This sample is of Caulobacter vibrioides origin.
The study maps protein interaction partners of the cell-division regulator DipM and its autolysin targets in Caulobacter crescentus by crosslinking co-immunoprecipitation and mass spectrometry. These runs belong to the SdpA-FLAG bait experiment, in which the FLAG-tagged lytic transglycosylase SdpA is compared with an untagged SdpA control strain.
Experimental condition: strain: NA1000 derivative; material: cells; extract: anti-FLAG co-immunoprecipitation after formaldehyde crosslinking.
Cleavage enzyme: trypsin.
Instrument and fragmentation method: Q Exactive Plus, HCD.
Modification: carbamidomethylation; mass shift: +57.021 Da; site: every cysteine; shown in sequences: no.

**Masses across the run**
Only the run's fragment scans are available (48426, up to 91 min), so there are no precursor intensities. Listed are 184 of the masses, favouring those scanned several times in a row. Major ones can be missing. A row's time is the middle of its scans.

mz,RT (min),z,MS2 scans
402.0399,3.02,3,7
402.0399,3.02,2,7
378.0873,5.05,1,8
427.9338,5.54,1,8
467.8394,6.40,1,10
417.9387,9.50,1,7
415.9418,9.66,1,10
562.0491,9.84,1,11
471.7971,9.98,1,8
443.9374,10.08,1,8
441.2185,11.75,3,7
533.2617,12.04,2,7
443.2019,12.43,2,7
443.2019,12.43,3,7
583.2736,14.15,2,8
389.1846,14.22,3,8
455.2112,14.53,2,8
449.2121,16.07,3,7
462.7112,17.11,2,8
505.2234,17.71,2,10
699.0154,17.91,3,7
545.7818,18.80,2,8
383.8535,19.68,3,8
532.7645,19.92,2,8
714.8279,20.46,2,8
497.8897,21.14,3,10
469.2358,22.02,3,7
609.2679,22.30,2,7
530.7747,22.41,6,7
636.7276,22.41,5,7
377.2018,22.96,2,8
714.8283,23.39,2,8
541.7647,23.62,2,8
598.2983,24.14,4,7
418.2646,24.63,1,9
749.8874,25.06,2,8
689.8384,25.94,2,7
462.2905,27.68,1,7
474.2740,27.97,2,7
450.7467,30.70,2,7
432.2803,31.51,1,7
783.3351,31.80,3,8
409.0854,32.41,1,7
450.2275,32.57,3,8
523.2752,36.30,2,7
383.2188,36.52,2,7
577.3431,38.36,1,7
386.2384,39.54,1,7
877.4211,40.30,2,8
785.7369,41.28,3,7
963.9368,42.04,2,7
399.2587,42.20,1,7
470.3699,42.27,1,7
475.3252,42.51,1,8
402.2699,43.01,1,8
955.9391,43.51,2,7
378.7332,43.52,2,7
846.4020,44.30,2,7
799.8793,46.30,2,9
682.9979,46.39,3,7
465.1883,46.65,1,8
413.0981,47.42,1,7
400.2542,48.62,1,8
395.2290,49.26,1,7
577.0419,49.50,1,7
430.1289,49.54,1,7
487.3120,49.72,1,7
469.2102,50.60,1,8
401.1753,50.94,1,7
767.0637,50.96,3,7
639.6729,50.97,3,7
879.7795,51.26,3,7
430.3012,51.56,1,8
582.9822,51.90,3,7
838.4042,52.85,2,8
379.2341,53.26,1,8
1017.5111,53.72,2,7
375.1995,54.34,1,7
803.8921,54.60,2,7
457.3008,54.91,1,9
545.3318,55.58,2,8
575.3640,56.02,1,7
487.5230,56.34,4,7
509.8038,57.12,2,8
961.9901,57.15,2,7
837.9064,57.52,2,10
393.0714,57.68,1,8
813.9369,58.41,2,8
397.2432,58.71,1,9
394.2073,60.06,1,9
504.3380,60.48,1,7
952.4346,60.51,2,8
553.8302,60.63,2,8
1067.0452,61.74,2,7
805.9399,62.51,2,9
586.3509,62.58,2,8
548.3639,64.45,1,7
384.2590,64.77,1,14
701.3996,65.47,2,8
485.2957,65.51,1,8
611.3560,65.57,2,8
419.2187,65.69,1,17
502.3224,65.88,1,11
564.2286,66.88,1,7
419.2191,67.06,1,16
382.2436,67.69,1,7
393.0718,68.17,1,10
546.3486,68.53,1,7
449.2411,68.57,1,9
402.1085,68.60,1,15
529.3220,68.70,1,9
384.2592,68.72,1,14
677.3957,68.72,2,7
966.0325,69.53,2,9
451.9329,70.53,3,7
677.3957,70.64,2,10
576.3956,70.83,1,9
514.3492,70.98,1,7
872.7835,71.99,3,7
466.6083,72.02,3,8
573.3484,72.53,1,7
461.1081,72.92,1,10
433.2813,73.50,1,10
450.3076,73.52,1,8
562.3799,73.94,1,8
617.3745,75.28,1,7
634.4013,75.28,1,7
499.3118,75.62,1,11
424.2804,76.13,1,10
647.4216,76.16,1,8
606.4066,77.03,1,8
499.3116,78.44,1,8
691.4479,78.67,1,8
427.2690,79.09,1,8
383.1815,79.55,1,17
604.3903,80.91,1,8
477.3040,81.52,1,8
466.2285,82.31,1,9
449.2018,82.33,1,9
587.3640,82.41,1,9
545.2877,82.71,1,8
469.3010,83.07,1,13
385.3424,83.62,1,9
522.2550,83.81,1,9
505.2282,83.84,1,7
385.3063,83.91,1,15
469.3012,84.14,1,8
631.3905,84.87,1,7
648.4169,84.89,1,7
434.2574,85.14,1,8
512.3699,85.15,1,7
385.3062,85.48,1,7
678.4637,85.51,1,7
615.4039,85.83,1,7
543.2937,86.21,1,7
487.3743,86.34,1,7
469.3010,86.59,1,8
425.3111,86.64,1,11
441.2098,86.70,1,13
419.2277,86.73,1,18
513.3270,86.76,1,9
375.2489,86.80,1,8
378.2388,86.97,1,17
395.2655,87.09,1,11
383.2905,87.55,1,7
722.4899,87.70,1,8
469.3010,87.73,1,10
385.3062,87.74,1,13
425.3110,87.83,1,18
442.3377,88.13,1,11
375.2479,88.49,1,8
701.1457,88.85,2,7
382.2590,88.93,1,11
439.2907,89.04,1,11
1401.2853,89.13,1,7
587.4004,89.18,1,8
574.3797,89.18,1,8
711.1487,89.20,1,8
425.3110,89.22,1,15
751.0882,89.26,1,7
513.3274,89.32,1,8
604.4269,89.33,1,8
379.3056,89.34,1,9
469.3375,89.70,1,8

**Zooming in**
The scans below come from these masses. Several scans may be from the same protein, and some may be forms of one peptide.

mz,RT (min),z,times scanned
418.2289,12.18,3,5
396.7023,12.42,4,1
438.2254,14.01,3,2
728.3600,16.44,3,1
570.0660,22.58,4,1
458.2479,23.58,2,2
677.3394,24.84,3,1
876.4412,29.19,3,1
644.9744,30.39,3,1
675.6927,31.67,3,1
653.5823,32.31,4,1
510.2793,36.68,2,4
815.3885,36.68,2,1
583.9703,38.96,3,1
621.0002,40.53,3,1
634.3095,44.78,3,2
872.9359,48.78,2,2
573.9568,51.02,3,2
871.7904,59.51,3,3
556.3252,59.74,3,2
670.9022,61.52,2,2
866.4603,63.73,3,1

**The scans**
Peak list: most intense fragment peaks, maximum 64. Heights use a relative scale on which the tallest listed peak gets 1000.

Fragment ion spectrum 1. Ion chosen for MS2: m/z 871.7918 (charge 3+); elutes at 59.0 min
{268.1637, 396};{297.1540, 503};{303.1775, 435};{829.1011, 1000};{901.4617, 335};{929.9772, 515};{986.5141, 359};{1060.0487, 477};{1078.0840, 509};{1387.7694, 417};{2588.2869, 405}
Peak labels:
m/z 268.1637: PAV internal
m/z 297.1540: b4
m/z 303.1775: y3
m/z 829.1011: y25³⁺
m/z 901.4617: y18²⁺
m/z 929.9772: y19²⁺
m/z 986.5141: y20²⁺
m/z 1060.0487: y21²⁺
m/z 1387.7694: y14
Assignment: GAPAVVM(ox)LGGDEIAAGTVTIKDLDAGR
Match confidence: fairly high, 90%
Protein: Histidine--tRNA ligase (hisS, Q9A2P3)

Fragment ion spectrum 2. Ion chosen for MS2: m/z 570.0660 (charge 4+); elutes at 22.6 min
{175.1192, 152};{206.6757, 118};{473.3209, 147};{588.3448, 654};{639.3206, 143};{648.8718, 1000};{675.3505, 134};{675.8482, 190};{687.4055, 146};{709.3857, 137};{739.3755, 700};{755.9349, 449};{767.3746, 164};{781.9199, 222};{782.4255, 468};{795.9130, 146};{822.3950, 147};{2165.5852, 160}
Peak labels:
m/z 473.3209: y4
m/z 588.3448: y5
m/z 639.3206: b6
m/z 648.8718: y11²⁺
m/z 675.3505: b12²⁺
m/z 675.8482: b12²⁺ iso1
m/z 687.4055: y6
m/z 739.3755: b13²⁺
m/z 755.9349: y13²⁺
m/z 767.3746: b7
m/z 795.9130: b14²⁺
Assignment: AERPGQQTIPRDQLVDAVRK
Match confidence: fairly high, 90%
Protein: Histidine--tRNA ligase (hisS, Q9A2P3)

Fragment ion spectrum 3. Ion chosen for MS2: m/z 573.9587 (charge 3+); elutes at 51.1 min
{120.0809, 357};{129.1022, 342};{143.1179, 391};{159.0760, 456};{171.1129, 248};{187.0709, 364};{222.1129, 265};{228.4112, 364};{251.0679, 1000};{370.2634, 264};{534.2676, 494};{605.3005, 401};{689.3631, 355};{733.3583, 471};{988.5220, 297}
Peak labels:
m/z 120.0809: immonium F
m/z 143.1179: a2
m/z 171.1129: b2
m/z 534.2676: y6
m/z 605.3005: y7
m/z 733.3583: y8
Assignment: AVDQVLDFVQAGSTGGR
Match confidence: fairly high, 90%
Protein: Histidine--tRNA ligase (hisS, Q9A2P3)

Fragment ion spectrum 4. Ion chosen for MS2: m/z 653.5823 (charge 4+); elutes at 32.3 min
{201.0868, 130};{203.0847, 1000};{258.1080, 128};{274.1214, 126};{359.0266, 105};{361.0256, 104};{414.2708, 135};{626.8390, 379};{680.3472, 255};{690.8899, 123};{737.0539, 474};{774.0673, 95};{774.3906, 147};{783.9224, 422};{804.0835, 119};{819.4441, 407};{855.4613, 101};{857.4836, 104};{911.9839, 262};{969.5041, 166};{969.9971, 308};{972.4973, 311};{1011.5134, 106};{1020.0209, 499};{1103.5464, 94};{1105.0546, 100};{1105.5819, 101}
Peak labels:
m/z 201.0868: AE internal
m/z 203.0847: b2
m/z 258.1080: AEG internal
m/z 274.1214: b3
m/z 626.8390: y11²⁺
m/z 680.3472: y18³⁺
m/z 690.8899: y12²⁺
m/z 737.0539: y20³⁺
m/z 783.9224: y13²⁺
m/z 819.4441: y14²⁺
m/z 911.9839: y16²⁺
m/z 969.5041: y17²⁺
m/z 969.9971: y17²⁺ iso1
m/z 1011.5134: y18-NH3²⁺
m/z 1020.0209: y18²⁺
Assignment: MAAEGLTDNAAWKAERPGQQTIPR
Match confidence: fairly high, 90%
Protein: Histidine--tRNA ligase (hisS, Q9A2P3)

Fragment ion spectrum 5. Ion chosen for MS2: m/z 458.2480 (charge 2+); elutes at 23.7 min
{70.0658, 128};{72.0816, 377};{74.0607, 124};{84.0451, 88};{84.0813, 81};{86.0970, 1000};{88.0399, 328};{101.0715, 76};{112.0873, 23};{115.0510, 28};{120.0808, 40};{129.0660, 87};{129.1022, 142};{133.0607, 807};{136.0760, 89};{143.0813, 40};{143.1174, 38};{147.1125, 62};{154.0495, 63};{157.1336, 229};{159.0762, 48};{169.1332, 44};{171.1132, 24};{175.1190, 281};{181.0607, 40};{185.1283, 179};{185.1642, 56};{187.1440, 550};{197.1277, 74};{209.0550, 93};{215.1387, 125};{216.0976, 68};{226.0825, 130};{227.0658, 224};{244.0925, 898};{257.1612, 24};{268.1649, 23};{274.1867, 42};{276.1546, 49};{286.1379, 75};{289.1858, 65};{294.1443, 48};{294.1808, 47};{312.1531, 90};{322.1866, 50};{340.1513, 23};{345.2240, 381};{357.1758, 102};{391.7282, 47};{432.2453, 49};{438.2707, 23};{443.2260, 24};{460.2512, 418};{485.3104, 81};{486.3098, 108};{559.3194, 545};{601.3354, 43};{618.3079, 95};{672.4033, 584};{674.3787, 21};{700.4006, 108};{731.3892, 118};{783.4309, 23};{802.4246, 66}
Peak labels:
m/z 72.0816: immonium V
m/z 84.0451: immonium Q-NH3
m/z 86.0970: immonium L/I
m/z 88.0399: a1
m/z 101.0715: immonium Q
m/z 112.0873: immonium R-NH3
m/z 143.1174: AV-CO internal
m/z 171.1132: AV internal
m/z 175.1190: y1
m/z 216.0976: a2
m/z 226.0825: b2-H2O
m/z 227.0658: b2-NH3
m/z 244.0925: b2
m/z 257.1612: y2-NH3
m/z 274.1867: y2
m/z 286.1379: VDA internal
m/z 340.1513: b3-NH3
m/z 345.2240: y3
m/z 357.1758: b3
m/z 391.7282: y7-H2O²⁺
m/z 443.2260: y4-NH3
m/z 460.2512: y4
m/z 559.3194: y5
m/z 672.4033: y6
m/z 783.4309: y7-NH3
Assignment: DQLVDAVR
Match confidence: high, 99%
Protein: Histidine--tRNA ligase (hisS, Q9A2P3)
Probably co-isolated: LALGEGVEK (2+, m/z 458.26): y1 147.1125, b2 185.1283, y2 276.1546, y4 432.2453, y6 618.3079, y7 731.3892, y8 802.4246

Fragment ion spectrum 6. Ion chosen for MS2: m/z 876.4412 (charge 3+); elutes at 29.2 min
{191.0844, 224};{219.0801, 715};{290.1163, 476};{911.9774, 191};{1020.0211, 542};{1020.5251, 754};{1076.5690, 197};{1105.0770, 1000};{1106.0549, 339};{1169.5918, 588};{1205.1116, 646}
Compared with scan 4, the neutral mass is about 16.00 Da heavier. Recurring here: scan 4's y16²⁺ and y18²⁺. Moved by the same mass: that scan's b2 to 219.0801, b3 to 290.1163.
Peak labels:
m/z 191.0844: a2
m/z 219.0801: b2
m/z 290.1163: b3
m/z 911.9774: y16²⁺
m/z 1020.0211: y18²⁺
m/z 1020.5251: y18²⁺ iso1
m/z 1076.5690: y19²⁺
m/z 1105.0770: y20²⁺
m/z 1169.5918: y21²⁺
m/z 1205.1116: y22²⁺
Assignment: M(ox)AAEGLTDNAAWKAERPGQQTIPR
Match confidence: fairly high, 90%
Protein: Histidine--tRNA ligase (hisS, Q9A2P3)

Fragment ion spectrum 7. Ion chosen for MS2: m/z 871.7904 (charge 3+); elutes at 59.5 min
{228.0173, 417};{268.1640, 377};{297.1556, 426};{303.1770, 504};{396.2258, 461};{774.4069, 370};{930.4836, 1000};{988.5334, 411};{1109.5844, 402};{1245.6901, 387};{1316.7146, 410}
Peak labels:
m/z 268.1640: PAV internal
m/z 297.1556: b4
m/z 303.1770: y3
m/z 396.2258: b5
m/z 774.4069: y7
m/z 988.5334: y9
m/z 1109.5844: y22²⁺
m/z 1245.6901: y12
m/z 1316.7146: y13
Assignment: GAPAVVM(ox)LGGDEIAAGTVTIKDLDAGR
Match confidence: fairly high, 90%
Protein: Histidine--tRNA ligase (hisS, Q9A2P3)

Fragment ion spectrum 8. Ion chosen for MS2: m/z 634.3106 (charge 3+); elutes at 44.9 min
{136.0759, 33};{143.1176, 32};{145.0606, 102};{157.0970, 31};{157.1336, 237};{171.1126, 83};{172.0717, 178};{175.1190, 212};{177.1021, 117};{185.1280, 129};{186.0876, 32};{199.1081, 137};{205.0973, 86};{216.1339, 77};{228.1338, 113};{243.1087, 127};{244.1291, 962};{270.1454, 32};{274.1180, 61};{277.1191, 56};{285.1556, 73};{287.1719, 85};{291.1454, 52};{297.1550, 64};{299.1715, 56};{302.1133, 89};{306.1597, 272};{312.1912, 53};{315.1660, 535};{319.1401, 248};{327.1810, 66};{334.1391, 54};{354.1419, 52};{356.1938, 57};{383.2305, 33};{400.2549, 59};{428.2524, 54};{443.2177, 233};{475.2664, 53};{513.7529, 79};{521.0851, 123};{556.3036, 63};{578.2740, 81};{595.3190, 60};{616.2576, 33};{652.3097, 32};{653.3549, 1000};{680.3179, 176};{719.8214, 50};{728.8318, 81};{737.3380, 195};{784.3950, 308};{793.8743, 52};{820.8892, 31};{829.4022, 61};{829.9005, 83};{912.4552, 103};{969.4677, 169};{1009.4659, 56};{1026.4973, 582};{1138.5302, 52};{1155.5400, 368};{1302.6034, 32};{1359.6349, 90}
Peak labels:
m/z 143.1176: VA-CO internal
m/z 145.0606: b2
m/z 157.0970: GV internal
m/z 157.1336: AI-CO internal
m/z 171.1126: VA internal
m/z 172.0717: NG internal
m/z 175.1190: y1
m/z 177.1021: GF-CO internal
m/z 185.1280: AI internal
m/z 186.0876: GQ internal
m/z 205.0973: GF internal
m/z 216.1339: a3
m/z 228.1338: IN internal
m/z 243.1087: GGQ internal
m/z 244.1291: b3
m/z 277.1191: FE internal
m/z 285.1556: ING internal
m/z 287.1719: a4
m/z 297.1550: b4-H2O
m/z 299.1715: AIN internal
m/z 306.1597: y2
m/z 315.1660: b4
m/z 319.1401: NGF internal
m/z 327.1810: y5²⁺
m/z 334.1391: GFE internal
m/z 356.1938: AING internal
m/z 400.2549: a5
m/z 428.2524: b5
m/z 443.2177: y3
m/z 513.7529: y9²⁺
m/z 556.3036: y4
m/z 578.2740: y10²⁺
m/z 653.3549: y5
m/z 680.3179: y12²⁺
m/z 728.8318: y13-NH3²⁺
m/z 737.3380: y13²⁺
m/z 784.3950: y6
m/z 793.8743: y14²⁺
m/z 820.8892: y15-NH3²⁺
m/z 829.4022: y15²⁺
m/z 829.9005: y15²⁺ iso1
m/z 912.4552: y7
m/z 969.4677: y8
m/z 1009.4659: y9-NH3
m/z 1026.4973: y9
m/z 1155.5400: y10
m/z 1302.6034: y11
m/z 1359.6349: y12
Assignment: SGVAINGFEGGQMPLHMR
Match confidence: high, 99%
Protein: Large ribosomal subunit protein uL15 (rplO, B8H4F3)

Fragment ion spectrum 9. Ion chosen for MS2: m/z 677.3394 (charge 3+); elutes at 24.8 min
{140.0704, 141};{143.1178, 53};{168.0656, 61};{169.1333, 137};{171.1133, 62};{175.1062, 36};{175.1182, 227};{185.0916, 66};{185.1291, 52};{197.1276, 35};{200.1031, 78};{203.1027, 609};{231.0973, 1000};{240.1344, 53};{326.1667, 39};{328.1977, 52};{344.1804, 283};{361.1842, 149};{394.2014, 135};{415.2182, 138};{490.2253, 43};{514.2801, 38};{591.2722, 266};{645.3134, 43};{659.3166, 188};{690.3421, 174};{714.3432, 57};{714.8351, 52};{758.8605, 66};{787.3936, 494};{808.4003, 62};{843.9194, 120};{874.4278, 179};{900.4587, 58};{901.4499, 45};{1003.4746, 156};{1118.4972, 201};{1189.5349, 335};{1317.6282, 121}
Peak labels:
m/z 143.1178: AV-CO internal
m/z 169.1333: PV-CO internal
m/z 171.1133: AV internal
m/z 175.1182: y1
m/z 185.0916: SP internal
m/z 185.1291: LA internal
m/z 197.1276: PV internal
m/z 200.1031: AQ internal
m/z 203.1027: a2
m/z 231.0973: b2
m/z 326.1667: b3-H2O
m/z 328.1977: AQK internal
m/z 344.1804: b3
m/z 361.1842: y3
m/z 394.2014: y7²⁺
m/z 415.2182: b4
m/z 490.2253: y4
m/z 514.2801: b5
m/z 591.2722: y5
m/z 659.3166: y12²⁺
m/z 690.3421: y6
m/z 714.3432: y13-H2O²⁺
m/z 714.8351: y13-NH3²⁺
m/z 758.8605: y14²⁺
m/z 787.3936: y7
m/z 808.4003: y15²⁺
m/z 843.9194: y16²⁺
m/z 874.4278: y8
m/z 900.4587: y17²⁺
m/z 1003.4746: y9
m/z 1118.4972: y10
m/z 1189.5349: y11
m/z 1317.6282: y12
Assignment: TELAVAQKADESPVTEADR
Match confidence: high, 99%
Protein: 3'(2'),5'-bisphosphate nucleotidase CysQ (cysQ, A0A0H3CCK9)

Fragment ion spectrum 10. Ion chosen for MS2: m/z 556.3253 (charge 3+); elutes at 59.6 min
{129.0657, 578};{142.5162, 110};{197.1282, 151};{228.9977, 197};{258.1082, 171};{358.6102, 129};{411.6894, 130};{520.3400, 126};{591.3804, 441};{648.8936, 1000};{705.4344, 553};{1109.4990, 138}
Peak labels:
m/z 129.0657: b2
m/z 258.1082: b3
m/z 520.3400: y10²⁺
m/z 591.3804: y12²⁺
m/z 648.8936: y13²⁺
m/z 705.4344: y14²⁺
Assignment: GAELDAAALIAAGVIRR
Match confidence: fairly high, 90%
Protein: Large ribosomal subunit protein uL15 (rplO, B8H4F3)

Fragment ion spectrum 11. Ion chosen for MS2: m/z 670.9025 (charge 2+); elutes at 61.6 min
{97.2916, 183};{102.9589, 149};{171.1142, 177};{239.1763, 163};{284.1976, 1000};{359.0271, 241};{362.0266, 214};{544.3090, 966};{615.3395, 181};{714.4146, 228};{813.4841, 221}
Peak labels:
m/z 171.1142: b2
m/z 284.1976: b3
m/z 544.3090: y6
m/z 714.4146: y8
m/z 813.4841: y9
Assignment: GLLLMVVAPSGVGK
Match confidence: fairly high, 90%
Protein: Guanylate kinase (gmk, Q9A7N9)

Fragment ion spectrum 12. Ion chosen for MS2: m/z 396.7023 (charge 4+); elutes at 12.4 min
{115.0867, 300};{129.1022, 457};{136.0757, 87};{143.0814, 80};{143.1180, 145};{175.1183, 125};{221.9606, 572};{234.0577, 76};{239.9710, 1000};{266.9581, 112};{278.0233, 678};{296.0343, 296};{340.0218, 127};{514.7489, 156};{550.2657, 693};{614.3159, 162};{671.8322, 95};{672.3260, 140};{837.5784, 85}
Peak labels:
m/z 115.0867: a2
m/z 136.0757: immonium Y
m/z 143.0814: b2
m/z 175.1183: y1
m/z 514.7489: y8²⁺
m/z 550.2657: y9²⁺
m/z 614.3159: y10²⁺
m/z 671.8322: y11²⁺
Assignment: AAVDKAGQYAYRDR
Match confidence: fairly high, 90%
Protein: Large ribosomal subunit protein bL20 (rplT, B8H308)

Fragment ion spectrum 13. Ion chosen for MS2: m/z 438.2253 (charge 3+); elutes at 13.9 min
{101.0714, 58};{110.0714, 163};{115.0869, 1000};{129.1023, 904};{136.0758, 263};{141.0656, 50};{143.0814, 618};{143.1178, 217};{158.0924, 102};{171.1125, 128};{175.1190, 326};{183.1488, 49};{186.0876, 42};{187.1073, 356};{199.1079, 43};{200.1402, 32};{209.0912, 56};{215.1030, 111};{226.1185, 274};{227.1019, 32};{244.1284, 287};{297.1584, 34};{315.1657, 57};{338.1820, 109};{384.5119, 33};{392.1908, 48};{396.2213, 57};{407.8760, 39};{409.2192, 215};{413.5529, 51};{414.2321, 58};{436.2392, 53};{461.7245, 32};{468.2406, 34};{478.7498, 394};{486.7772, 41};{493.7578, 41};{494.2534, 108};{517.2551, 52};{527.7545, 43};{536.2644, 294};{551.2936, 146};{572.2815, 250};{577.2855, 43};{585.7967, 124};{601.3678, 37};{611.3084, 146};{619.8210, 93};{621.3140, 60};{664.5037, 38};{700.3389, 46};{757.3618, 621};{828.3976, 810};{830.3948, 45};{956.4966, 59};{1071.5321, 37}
Against scan 12, the neutral mass is about 271.13 Da lighter. The peaks in common include scan 12's b2 and y1. Shifted by that mass, divided by the ion's charge: scan 12's y10²⁺ to 478.7498 (y8²⁺ here), y11²⁺ to 536.2644 (y9²⁺ here).
Peak labels:
m/z 101.0714: immonium Q
m/z 115.0869: a2
m/z 136.0758: immonium Y
m/z 143.0814: b2
m/z 143.1178: AV-CO internal
m/z 158.0924: y1-NH3
m/z 171.1125: AV internal
m/z 175.1190: y1
m/z 186.0876: GQ internal
m/z 187.1073: VD-CO internal
m/z 200.1402: KA internal
m/z 215.1030: VD internal
m/z 244.1284: DK internal
m/z 315.1657: DKA internal
m/z 338.1820: y2
m/z 392.1908: y3-NH3
m/z 409.2192: y3
m/z 414.2321: AVDK internal
m/z 468.2406: b5-NH3
m/z 478.7498: y8²⁺
m/z 527.7545: y9-NH3²⁺
m/z 536.2644: y9²⁺
m/z 572.2815: y4
m/z 577.2855: y10-NH3²⁺
m/z 585.7967: y10²⁺
m/z 621.3140: y11²⁺
m/z 700.3389: y5
m/z 757.3618: y6
m/z 828.3976: y7
m/z 956.4966: y8
Assignment: AAVDKAGQYAYR
Match confidence: high, 99%
Protein: Large ribosomal subunit protein bL20 (rplT, B8H308)

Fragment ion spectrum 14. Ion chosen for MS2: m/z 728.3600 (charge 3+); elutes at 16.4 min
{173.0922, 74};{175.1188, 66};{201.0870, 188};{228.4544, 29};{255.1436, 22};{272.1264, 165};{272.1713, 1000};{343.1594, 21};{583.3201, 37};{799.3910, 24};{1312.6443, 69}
Peak labels:
m/z 173.0922: a2
m/z 175.1188: y1
m/z 201.0870: b2
m/z 255.1436: y2-NH3
m/z 272.1264: b3
m/z 272.1713: y2
m/z 343.1594: b4
m/z 583.3201: y5
Assignment: AEAAEQSAQNLNSGTKPVDPR
Match confidence: fairly high, 90%
Protein: Phosphotransferase family protein (CCNA_00301, A0A0H3C4Z9)

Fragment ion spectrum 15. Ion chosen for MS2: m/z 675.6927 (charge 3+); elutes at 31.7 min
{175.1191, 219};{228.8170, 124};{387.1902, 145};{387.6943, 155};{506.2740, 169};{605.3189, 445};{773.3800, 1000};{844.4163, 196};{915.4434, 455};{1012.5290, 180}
Peak labels:
m/z 175.1191: y1
m/z 387.1902: y7²⁺
m/z 506.2740: b10²⁺
m/z 773.3800: y7
m/z 844.4163: y8
m/z 915.4434: y9
Assignment: LKQEAEAIGAVAAPTDVADR
Match confidence: fairly high, 90%
Protein: Short chain dehydrogenase (CCNA_03799, A0A0H3CG21)

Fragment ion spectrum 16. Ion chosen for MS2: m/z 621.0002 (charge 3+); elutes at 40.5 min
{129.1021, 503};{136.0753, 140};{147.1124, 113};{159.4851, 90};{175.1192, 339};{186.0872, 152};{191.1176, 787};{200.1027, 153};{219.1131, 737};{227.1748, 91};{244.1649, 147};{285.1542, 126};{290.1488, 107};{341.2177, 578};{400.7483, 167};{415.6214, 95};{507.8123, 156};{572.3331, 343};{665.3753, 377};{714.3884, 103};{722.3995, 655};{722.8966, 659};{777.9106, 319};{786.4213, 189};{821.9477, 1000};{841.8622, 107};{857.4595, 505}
Peak labels:
m/z 175.1192: y1
m/z 191.1176: a2
m/z 200.1027: AQ internal
m/z 219.1131: b2
m/z 290.1488: b3
m/z 400.7483: y6²⁺
m/z 507.8123: y8²⁺
m/z 572.3331: y9²⁺
m/z 665.3753: y10²⁺
m/z 722.3995: y11²⁺
m/z 722.8966: y11²⁺ iso1
m/z 777.9106: y12-NH3²⁺
m/z 786.4213: y12²⁺
m/z 821.9477: y13²⁺
m/z 857.4595: y14²⁺
Assignment: FAAQNWETLPKPFRR
Match confidence: high, 99%
Protein: Histidine--tRNA ligase (hisS, Q9A2P3)

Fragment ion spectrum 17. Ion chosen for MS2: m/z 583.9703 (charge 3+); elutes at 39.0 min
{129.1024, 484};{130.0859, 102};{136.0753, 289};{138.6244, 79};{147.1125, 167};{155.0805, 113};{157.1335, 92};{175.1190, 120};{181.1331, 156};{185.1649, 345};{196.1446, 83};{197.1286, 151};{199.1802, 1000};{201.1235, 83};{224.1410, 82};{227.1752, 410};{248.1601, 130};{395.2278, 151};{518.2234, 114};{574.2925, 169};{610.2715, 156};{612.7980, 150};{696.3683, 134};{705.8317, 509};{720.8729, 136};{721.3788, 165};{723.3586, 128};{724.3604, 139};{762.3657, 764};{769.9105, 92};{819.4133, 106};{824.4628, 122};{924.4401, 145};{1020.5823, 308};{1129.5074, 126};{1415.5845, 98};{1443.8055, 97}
Peak labels:
m/z 129.1024: y1-H2O
m/z 130.0859: y1-NH3
m/z 147.1125: y1
m/z 199.1802: a2
m/z 227.1752: b2
m/z 248.1601: y2
m/z 395.2278: y3
m/z 612.7980: y11²⁺
m/z 705.8317: y13²⁺
m/z 762.3657: y14²⁺
Assignment: LLLGEGRLDESGDFTK
Match confidence: fairly high, 90%
Protein: Histidine--tRNA ligase (hisS, Q9A2P3)

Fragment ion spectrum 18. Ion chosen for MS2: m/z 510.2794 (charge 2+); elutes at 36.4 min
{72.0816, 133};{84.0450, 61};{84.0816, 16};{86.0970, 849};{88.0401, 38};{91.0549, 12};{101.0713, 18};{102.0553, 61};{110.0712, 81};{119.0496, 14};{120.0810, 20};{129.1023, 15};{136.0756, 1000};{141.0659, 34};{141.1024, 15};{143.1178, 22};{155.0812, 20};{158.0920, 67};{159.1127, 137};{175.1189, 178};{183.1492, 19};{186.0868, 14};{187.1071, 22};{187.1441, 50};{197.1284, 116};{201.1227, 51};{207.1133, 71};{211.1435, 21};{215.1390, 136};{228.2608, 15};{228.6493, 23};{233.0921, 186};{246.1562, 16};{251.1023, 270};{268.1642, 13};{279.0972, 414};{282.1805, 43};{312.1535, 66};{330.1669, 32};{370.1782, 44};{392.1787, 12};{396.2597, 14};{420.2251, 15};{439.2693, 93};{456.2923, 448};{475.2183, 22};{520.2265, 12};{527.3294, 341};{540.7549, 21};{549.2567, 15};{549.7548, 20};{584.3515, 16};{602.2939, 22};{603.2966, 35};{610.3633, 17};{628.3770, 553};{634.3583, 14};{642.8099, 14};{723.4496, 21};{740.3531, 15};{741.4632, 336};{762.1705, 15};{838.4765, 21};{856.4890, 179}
Peak labels:
m/z 86.0970: immonium L/I
m/z 88.0401: immonium D
m/z 136.0756: immonium Y
m/z 158.0920: y1-NH3
m/z 175.1189: y1
m/z 183.1492: PL-CO internal
m/z 187.1441: LT-CO internal
m/z 197.1284: LT-H2O internal
m/z 211.1435: PL internal
m/z 215.1390: LT internal
m/z 228.6493: y4²⁺
m/z 246.1562: y2
m/z 251.1023: a2
m/z 279.0972: b2
m/z 282.1805: APL internal
m/z 312.1535: DLT-H2O internal
m/z 330.1669: DLT internal
m/z 392.1787: b3
m/z 439.2693: y4-NH3
m/z 456.2923: y4
m/z 475.2183: b4-H2O
m/z 527.3294: y5
m/z 610.3633: y6-H2O
m/z 628.3770: y6
m/z 723.4496: y7-H2O
m/z 741.4632: y7
m/z 838.4765: y8-H2O
m/z 856.4890: y8
Assignment: YDLTAPLAR
Match confidence: high, 99%
Protein: Histidine--tRNA ligase (hisS, Q9A2P3)

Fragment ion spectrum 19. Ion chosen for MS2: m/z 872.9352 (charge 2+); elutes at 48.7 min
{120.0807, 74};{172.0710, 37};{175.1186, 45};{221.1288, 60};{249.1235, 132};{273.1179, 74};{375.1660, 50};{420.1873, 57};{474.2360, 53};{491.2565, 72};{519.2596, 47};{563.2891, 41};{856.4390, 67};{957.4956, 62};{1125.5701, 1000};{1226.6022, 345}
Peak labels:
m/z 120.0807: immonium F
m/z 172.0710: GN internal
m/z 175.1186: y1
m/z 221.1288: a2
m/z 249.1235: b2
m/z 273.1179: TGN internal
m/z 420.1873: b4
m/z 474.2360: PATGF internal
m/z 519.2596: b5
m/z 563.2891: y11²⁺
m/z 856.4390: y8
m/z 957.4956: y9
m/z 1125.5701: y11
m/z 1226.6022: y12
Assignment: FTGNVTPATGFSFGVSR
Match confidence: fairly high, 90%
Protein: Histidine--tRNA ligase (hisS, Q9A2P3)

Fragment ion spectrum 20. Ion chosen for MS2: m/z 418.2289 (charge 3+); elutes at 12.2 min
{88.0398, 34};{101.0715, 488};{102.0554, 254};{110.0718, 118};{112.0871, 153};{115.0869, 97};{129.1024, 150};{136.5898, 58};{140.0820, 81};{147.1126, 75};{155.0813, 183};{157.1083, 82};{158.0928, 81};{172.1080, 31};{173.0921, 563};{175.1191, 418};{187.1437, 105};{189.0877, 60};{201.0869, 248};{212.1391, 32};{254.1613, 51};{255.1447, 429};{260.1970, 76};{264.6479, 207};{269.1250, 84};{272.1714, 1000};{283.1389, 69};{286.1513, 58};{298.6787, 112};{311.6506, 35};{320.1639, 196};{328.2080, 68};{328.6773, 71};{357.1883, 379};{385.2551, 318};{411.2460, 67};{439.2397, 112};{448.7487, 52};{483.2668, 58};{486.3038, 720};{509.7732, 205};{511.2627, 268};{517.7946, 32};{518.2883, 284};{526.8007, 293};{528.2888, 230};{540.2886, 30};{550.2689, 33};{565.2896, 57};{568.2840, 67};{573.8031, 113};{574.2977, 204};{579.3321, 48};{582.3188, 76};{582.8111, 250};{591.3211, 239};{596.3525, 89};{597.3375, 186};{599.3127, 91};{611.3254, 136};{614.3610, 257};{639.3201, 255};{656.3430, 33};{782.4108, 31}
Peak labels:
m/z 101.0715: immonium Q
m/z 102.0554: immonium E
m/z 112.0871: immonium R-NH3
m/z 136.5898: y2²⁺
m/z 155.0813: PG internal
m/z 157.1083: y1-H2O
m/z 158.0928: y1-NH3
m/z 173.0921: a2
m/z 175.1191: y1
m/z 201.0869: b2
m/z 254.1613: y2-H2O
m/z 255.1447: y2-NH3
m/z 272.1714: y2
m/z 283.1389: PGQ internal
m/z 286.1513: ER internal
m/z 298.6787: y5-H2O²⁺
m/z 311.6506: b6-NH3²⁺
m/z 320.1639: b6²⁺
m/z 357.1883: b3
m/z 385.2551: y3
m/z 439.2397: RPGQ internal
m/z 448.7487: y8²⁺
m/z 483.2668: a5
m/z 486.3038: y4
m/z 511.2627: b5
m/z 517.7946: y9-H2O²⁺
m/z 518.2883: y9-NH3²⁺
m/z 526.8007: y9²⁺
m/z 582.3188: y10-H2O²⁺
m/z 582.8111: y10-NH3²⁺
m/z 591.3211: y10²⁺
m/z 596.3525: y5-H2O
m/z 597.3375: y5-NH3
m/z 611.3254: a6
m/z 614.3610: y5
m/z 639.3201: b6
m/z 782.4108: y7-NH3
Assignment: AERPGQQTIPR
Match confidence: high, 99%
Protein: Histidine--tRNA ligase (hisS, Q9A2P3)

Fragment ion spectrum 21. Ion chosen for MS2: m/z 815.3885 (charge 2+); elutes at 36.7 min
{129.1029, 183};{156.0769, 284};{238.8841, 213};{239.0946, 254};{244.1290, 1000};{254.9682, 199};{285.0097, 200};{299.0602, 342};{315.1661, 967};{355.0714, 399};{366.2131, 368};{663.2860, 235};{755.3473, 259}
Relative to scan 8, the neutral mass is about 271.15 Da lighter. Shared peaks include scan 8's b3 and b4. Moved by the same mass: that scan's y9 to 755.3473 (y7 here).
Peak labels:
m/z 156.0769: y1
m/z 244.1290: b3
m/z 315.1661: b4
m/z 366.2131: y3
m/z 755.3473: y7
Assignment: SGVAINGFEGGQM(ox)PLH
Match confidence: fairly high, 90%
Protein: Large ribosomal subunit protein uL15 (rplO, B8H4F3)

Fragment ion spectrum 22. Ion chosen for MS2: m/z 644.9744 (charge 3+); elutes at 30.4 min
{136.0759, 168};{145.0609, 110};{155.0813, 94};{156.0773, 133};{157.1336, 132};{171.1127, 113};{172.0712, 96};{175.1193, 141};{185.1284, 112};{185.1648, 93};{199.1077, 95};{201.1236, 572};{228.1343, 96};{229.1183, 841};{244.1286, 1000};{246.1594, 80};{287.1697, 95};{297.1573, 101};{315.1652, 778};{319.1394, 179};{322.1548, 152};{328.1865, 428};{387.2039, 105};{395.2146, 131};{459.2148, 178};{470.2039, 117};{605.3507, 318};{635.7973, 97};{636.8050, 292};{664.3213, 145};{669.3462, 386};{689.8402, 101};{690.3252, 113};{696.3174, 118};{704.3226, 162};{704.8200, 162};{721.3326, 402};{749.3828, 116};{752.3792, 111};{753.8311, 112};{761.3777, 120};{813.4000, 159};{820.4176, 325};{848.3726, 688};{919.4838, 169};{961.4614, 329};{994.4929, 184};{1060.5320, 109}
Relative to scan 8, this peptide measures about 31.99 Da heavier. Shared peaks include that scan's b2, b3, b4 and y1. Shifted by that mass, divided by the ion's charge: that scan's y12²⁺ to 696.3174.
Peak labels:
m/z 145.0609: b2
m/z 175.1193: y1
m/z 228.1343: GVA internal
m/z 244.1286: b3
m/z 287.1697: a4
m/z 297.1573: b4-H2O
m/z 315.1652: b4
m/z 319.1394: NGF internal
m/z 322.1548: y2
m/z 395.2146: y3-CH4SO
m/z 459.2148: y3
m/z 605.3507: y5-CH4SO
m/z 669.3462: y5
m/z 696.3174: y12²⁺
m/z 994.4929: y9-CH4SO
Assignment: SGVAINGFEGGQM(ox)PLHM(ox)R
Match confidence: fairly high, 90%
Protein: Large ribosomal subunit protein uL15 (rplO, B8H4F3)

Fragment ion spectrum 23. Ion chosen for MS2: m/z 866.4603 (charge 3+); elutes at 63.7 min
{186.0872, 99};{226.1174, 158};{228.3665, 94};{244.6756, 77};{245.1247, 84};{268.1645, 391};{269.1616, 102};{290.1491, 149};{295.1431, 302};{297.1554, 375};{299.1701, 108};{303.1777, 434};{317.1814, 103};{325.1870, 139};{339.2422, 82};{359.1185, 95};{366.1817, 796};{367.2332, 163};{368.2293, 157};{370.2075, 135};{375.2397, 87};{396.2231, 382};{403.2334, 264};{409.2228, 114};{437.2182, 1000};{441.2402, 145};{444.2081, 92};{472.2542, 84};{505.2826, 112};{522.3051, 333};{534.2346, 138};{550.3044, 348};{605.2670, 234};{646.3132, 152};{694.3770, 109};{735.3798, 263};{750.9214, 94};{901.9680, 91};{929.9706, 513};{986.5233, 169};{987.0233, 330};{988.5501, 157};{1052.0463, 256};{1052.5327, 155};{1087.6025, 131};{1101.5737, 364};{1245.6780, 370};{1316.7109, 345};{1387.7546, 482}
Compared with scan 7, this peptide measures about 15.99 Da lighter. Recurring here: scan 7's b4, b5, y3, y9, y12 and y13. Shifted by that mass, divided by the ion's charge: scan 7's y22²⁺ to 1101.5737.
Peak labels:
m/z 226.1174: b3
m/z 268.1645: PAV internal
m/z 269.1616: a4
m/z 297.1554: b4
m/z 303.1777: y3
m/z 359.1185: GGDE internal
m/z 367.2332: PAVV internal
m/z 368.2293: a5
m/z 396.2231: b5
m/z 646.3132: y6
m/z 694.3770: y14²⁺
m/z 750.9214: y15²⁺
m/z 929.9706: y19²⁺
m/z 986.5233: y20²⁺
m/z 987.0233: y20²⁺ iso1
m/z 988.5501: y9
m/z 1052.0463: y21²⁺
m/z 1087.6025: y10
m/z 1101.5737: y22²⁺
m/z 1245.6780: y12
m/z 1316.7109: y13
m/z 1387.7546: y14
Assignment: GAPAVVMLGGDEIAAGTVTIKDLDAGR
Match confidence: high, 99%
Protein: Histidine--tRNA ligase (hisS, Q9A2P3)

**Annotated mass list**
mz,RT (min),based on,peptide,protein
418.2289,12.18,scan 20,AERPGQQTIPR,hisS
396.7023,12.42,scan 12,AAVDKAGQYAYRDR,rplT
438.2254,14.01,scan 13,AAVDKAGQYAYR,rplT
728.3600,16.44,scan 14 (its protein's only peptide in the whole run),AEAAEQSAQNLNSGTKPVDPR,Phosphotransferase family protein (A0A0H3C4Z9) (rests on one peptide)
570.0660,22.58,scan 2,AERPGQQTIPRDQLVDAVRK,hisS
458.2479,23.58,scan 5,DQLVDAVR,hisS
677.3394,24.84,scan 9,TELAVAQKADESPVTEADR,cysQ
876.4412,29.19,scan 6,M(ox)AAEGLTDNAAWKAERPGQQTIPR,hisS
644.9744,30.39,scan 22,SGVAINGFEGGQM(ox)PLHM(ox)R,rplO
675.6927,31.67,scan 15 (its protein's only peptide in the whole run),LKQEAEAIGAVAAPTDVADR,Short chain dehydrogenase (A0A0H3CG21) (rests on one peptide)
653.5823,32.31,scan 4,MAAEGLTDNAAWKAERPGQQTIPR,hisS
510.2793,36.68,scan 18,YDLTAPLAR,hisS
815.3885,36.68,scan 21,SGVAINGFEGGQM(ox)PLH,rplO
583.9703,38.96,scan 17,LLLGEGRLDESGDFTK,hisS
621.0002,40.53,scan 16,FAAQNWETLPKPFRR,hisS
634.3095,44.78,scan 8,SGVAINGFEGGQMPLHMR,rplO
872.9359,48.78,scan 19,FTGNVTPATGFSFGVSR,hisS
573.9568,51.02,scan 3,AVDQVLDFVQAGSTGGR,hisS
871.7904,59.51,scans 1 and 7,GAPAVVM(ox)LGGDEIAAGTVTIKDLDAGR,hisS
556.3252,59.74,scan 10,GAELDAAALIAAGVIRR,rplO
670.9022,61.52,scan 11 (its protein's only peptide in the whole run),GLLLMVVAPSGVGK,gmk (rests on one peptide)
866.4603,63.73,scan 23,GAPAVVMLGGDEIAAGTVTIKDLDAGR,hisS

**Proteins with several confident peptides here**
- Scans 1, 2, 3, 4, 5, 6, 7, 16, 17, 18, 19, 20 and 23: 10 peptides of Histidine--tRNA ligase (hisS, Q9A2P3). These scans cover residues 92-115, 217-232, 240-256, 349-365 and 432-491 of its 495 residues.
- Scans 8, 10, 21 and 22: 3 peptides of Large ribosomal subunit protein uL15 (rplO, B8H4F3). These scans cover residues 43-60 and 94-110 of its 161 residues.
- Scans 12 and 13: 2 peptides of Large ribosomal subunit protein bL20 (rplT, B8H308). These scans cover residues 37-50 of its 118 residues.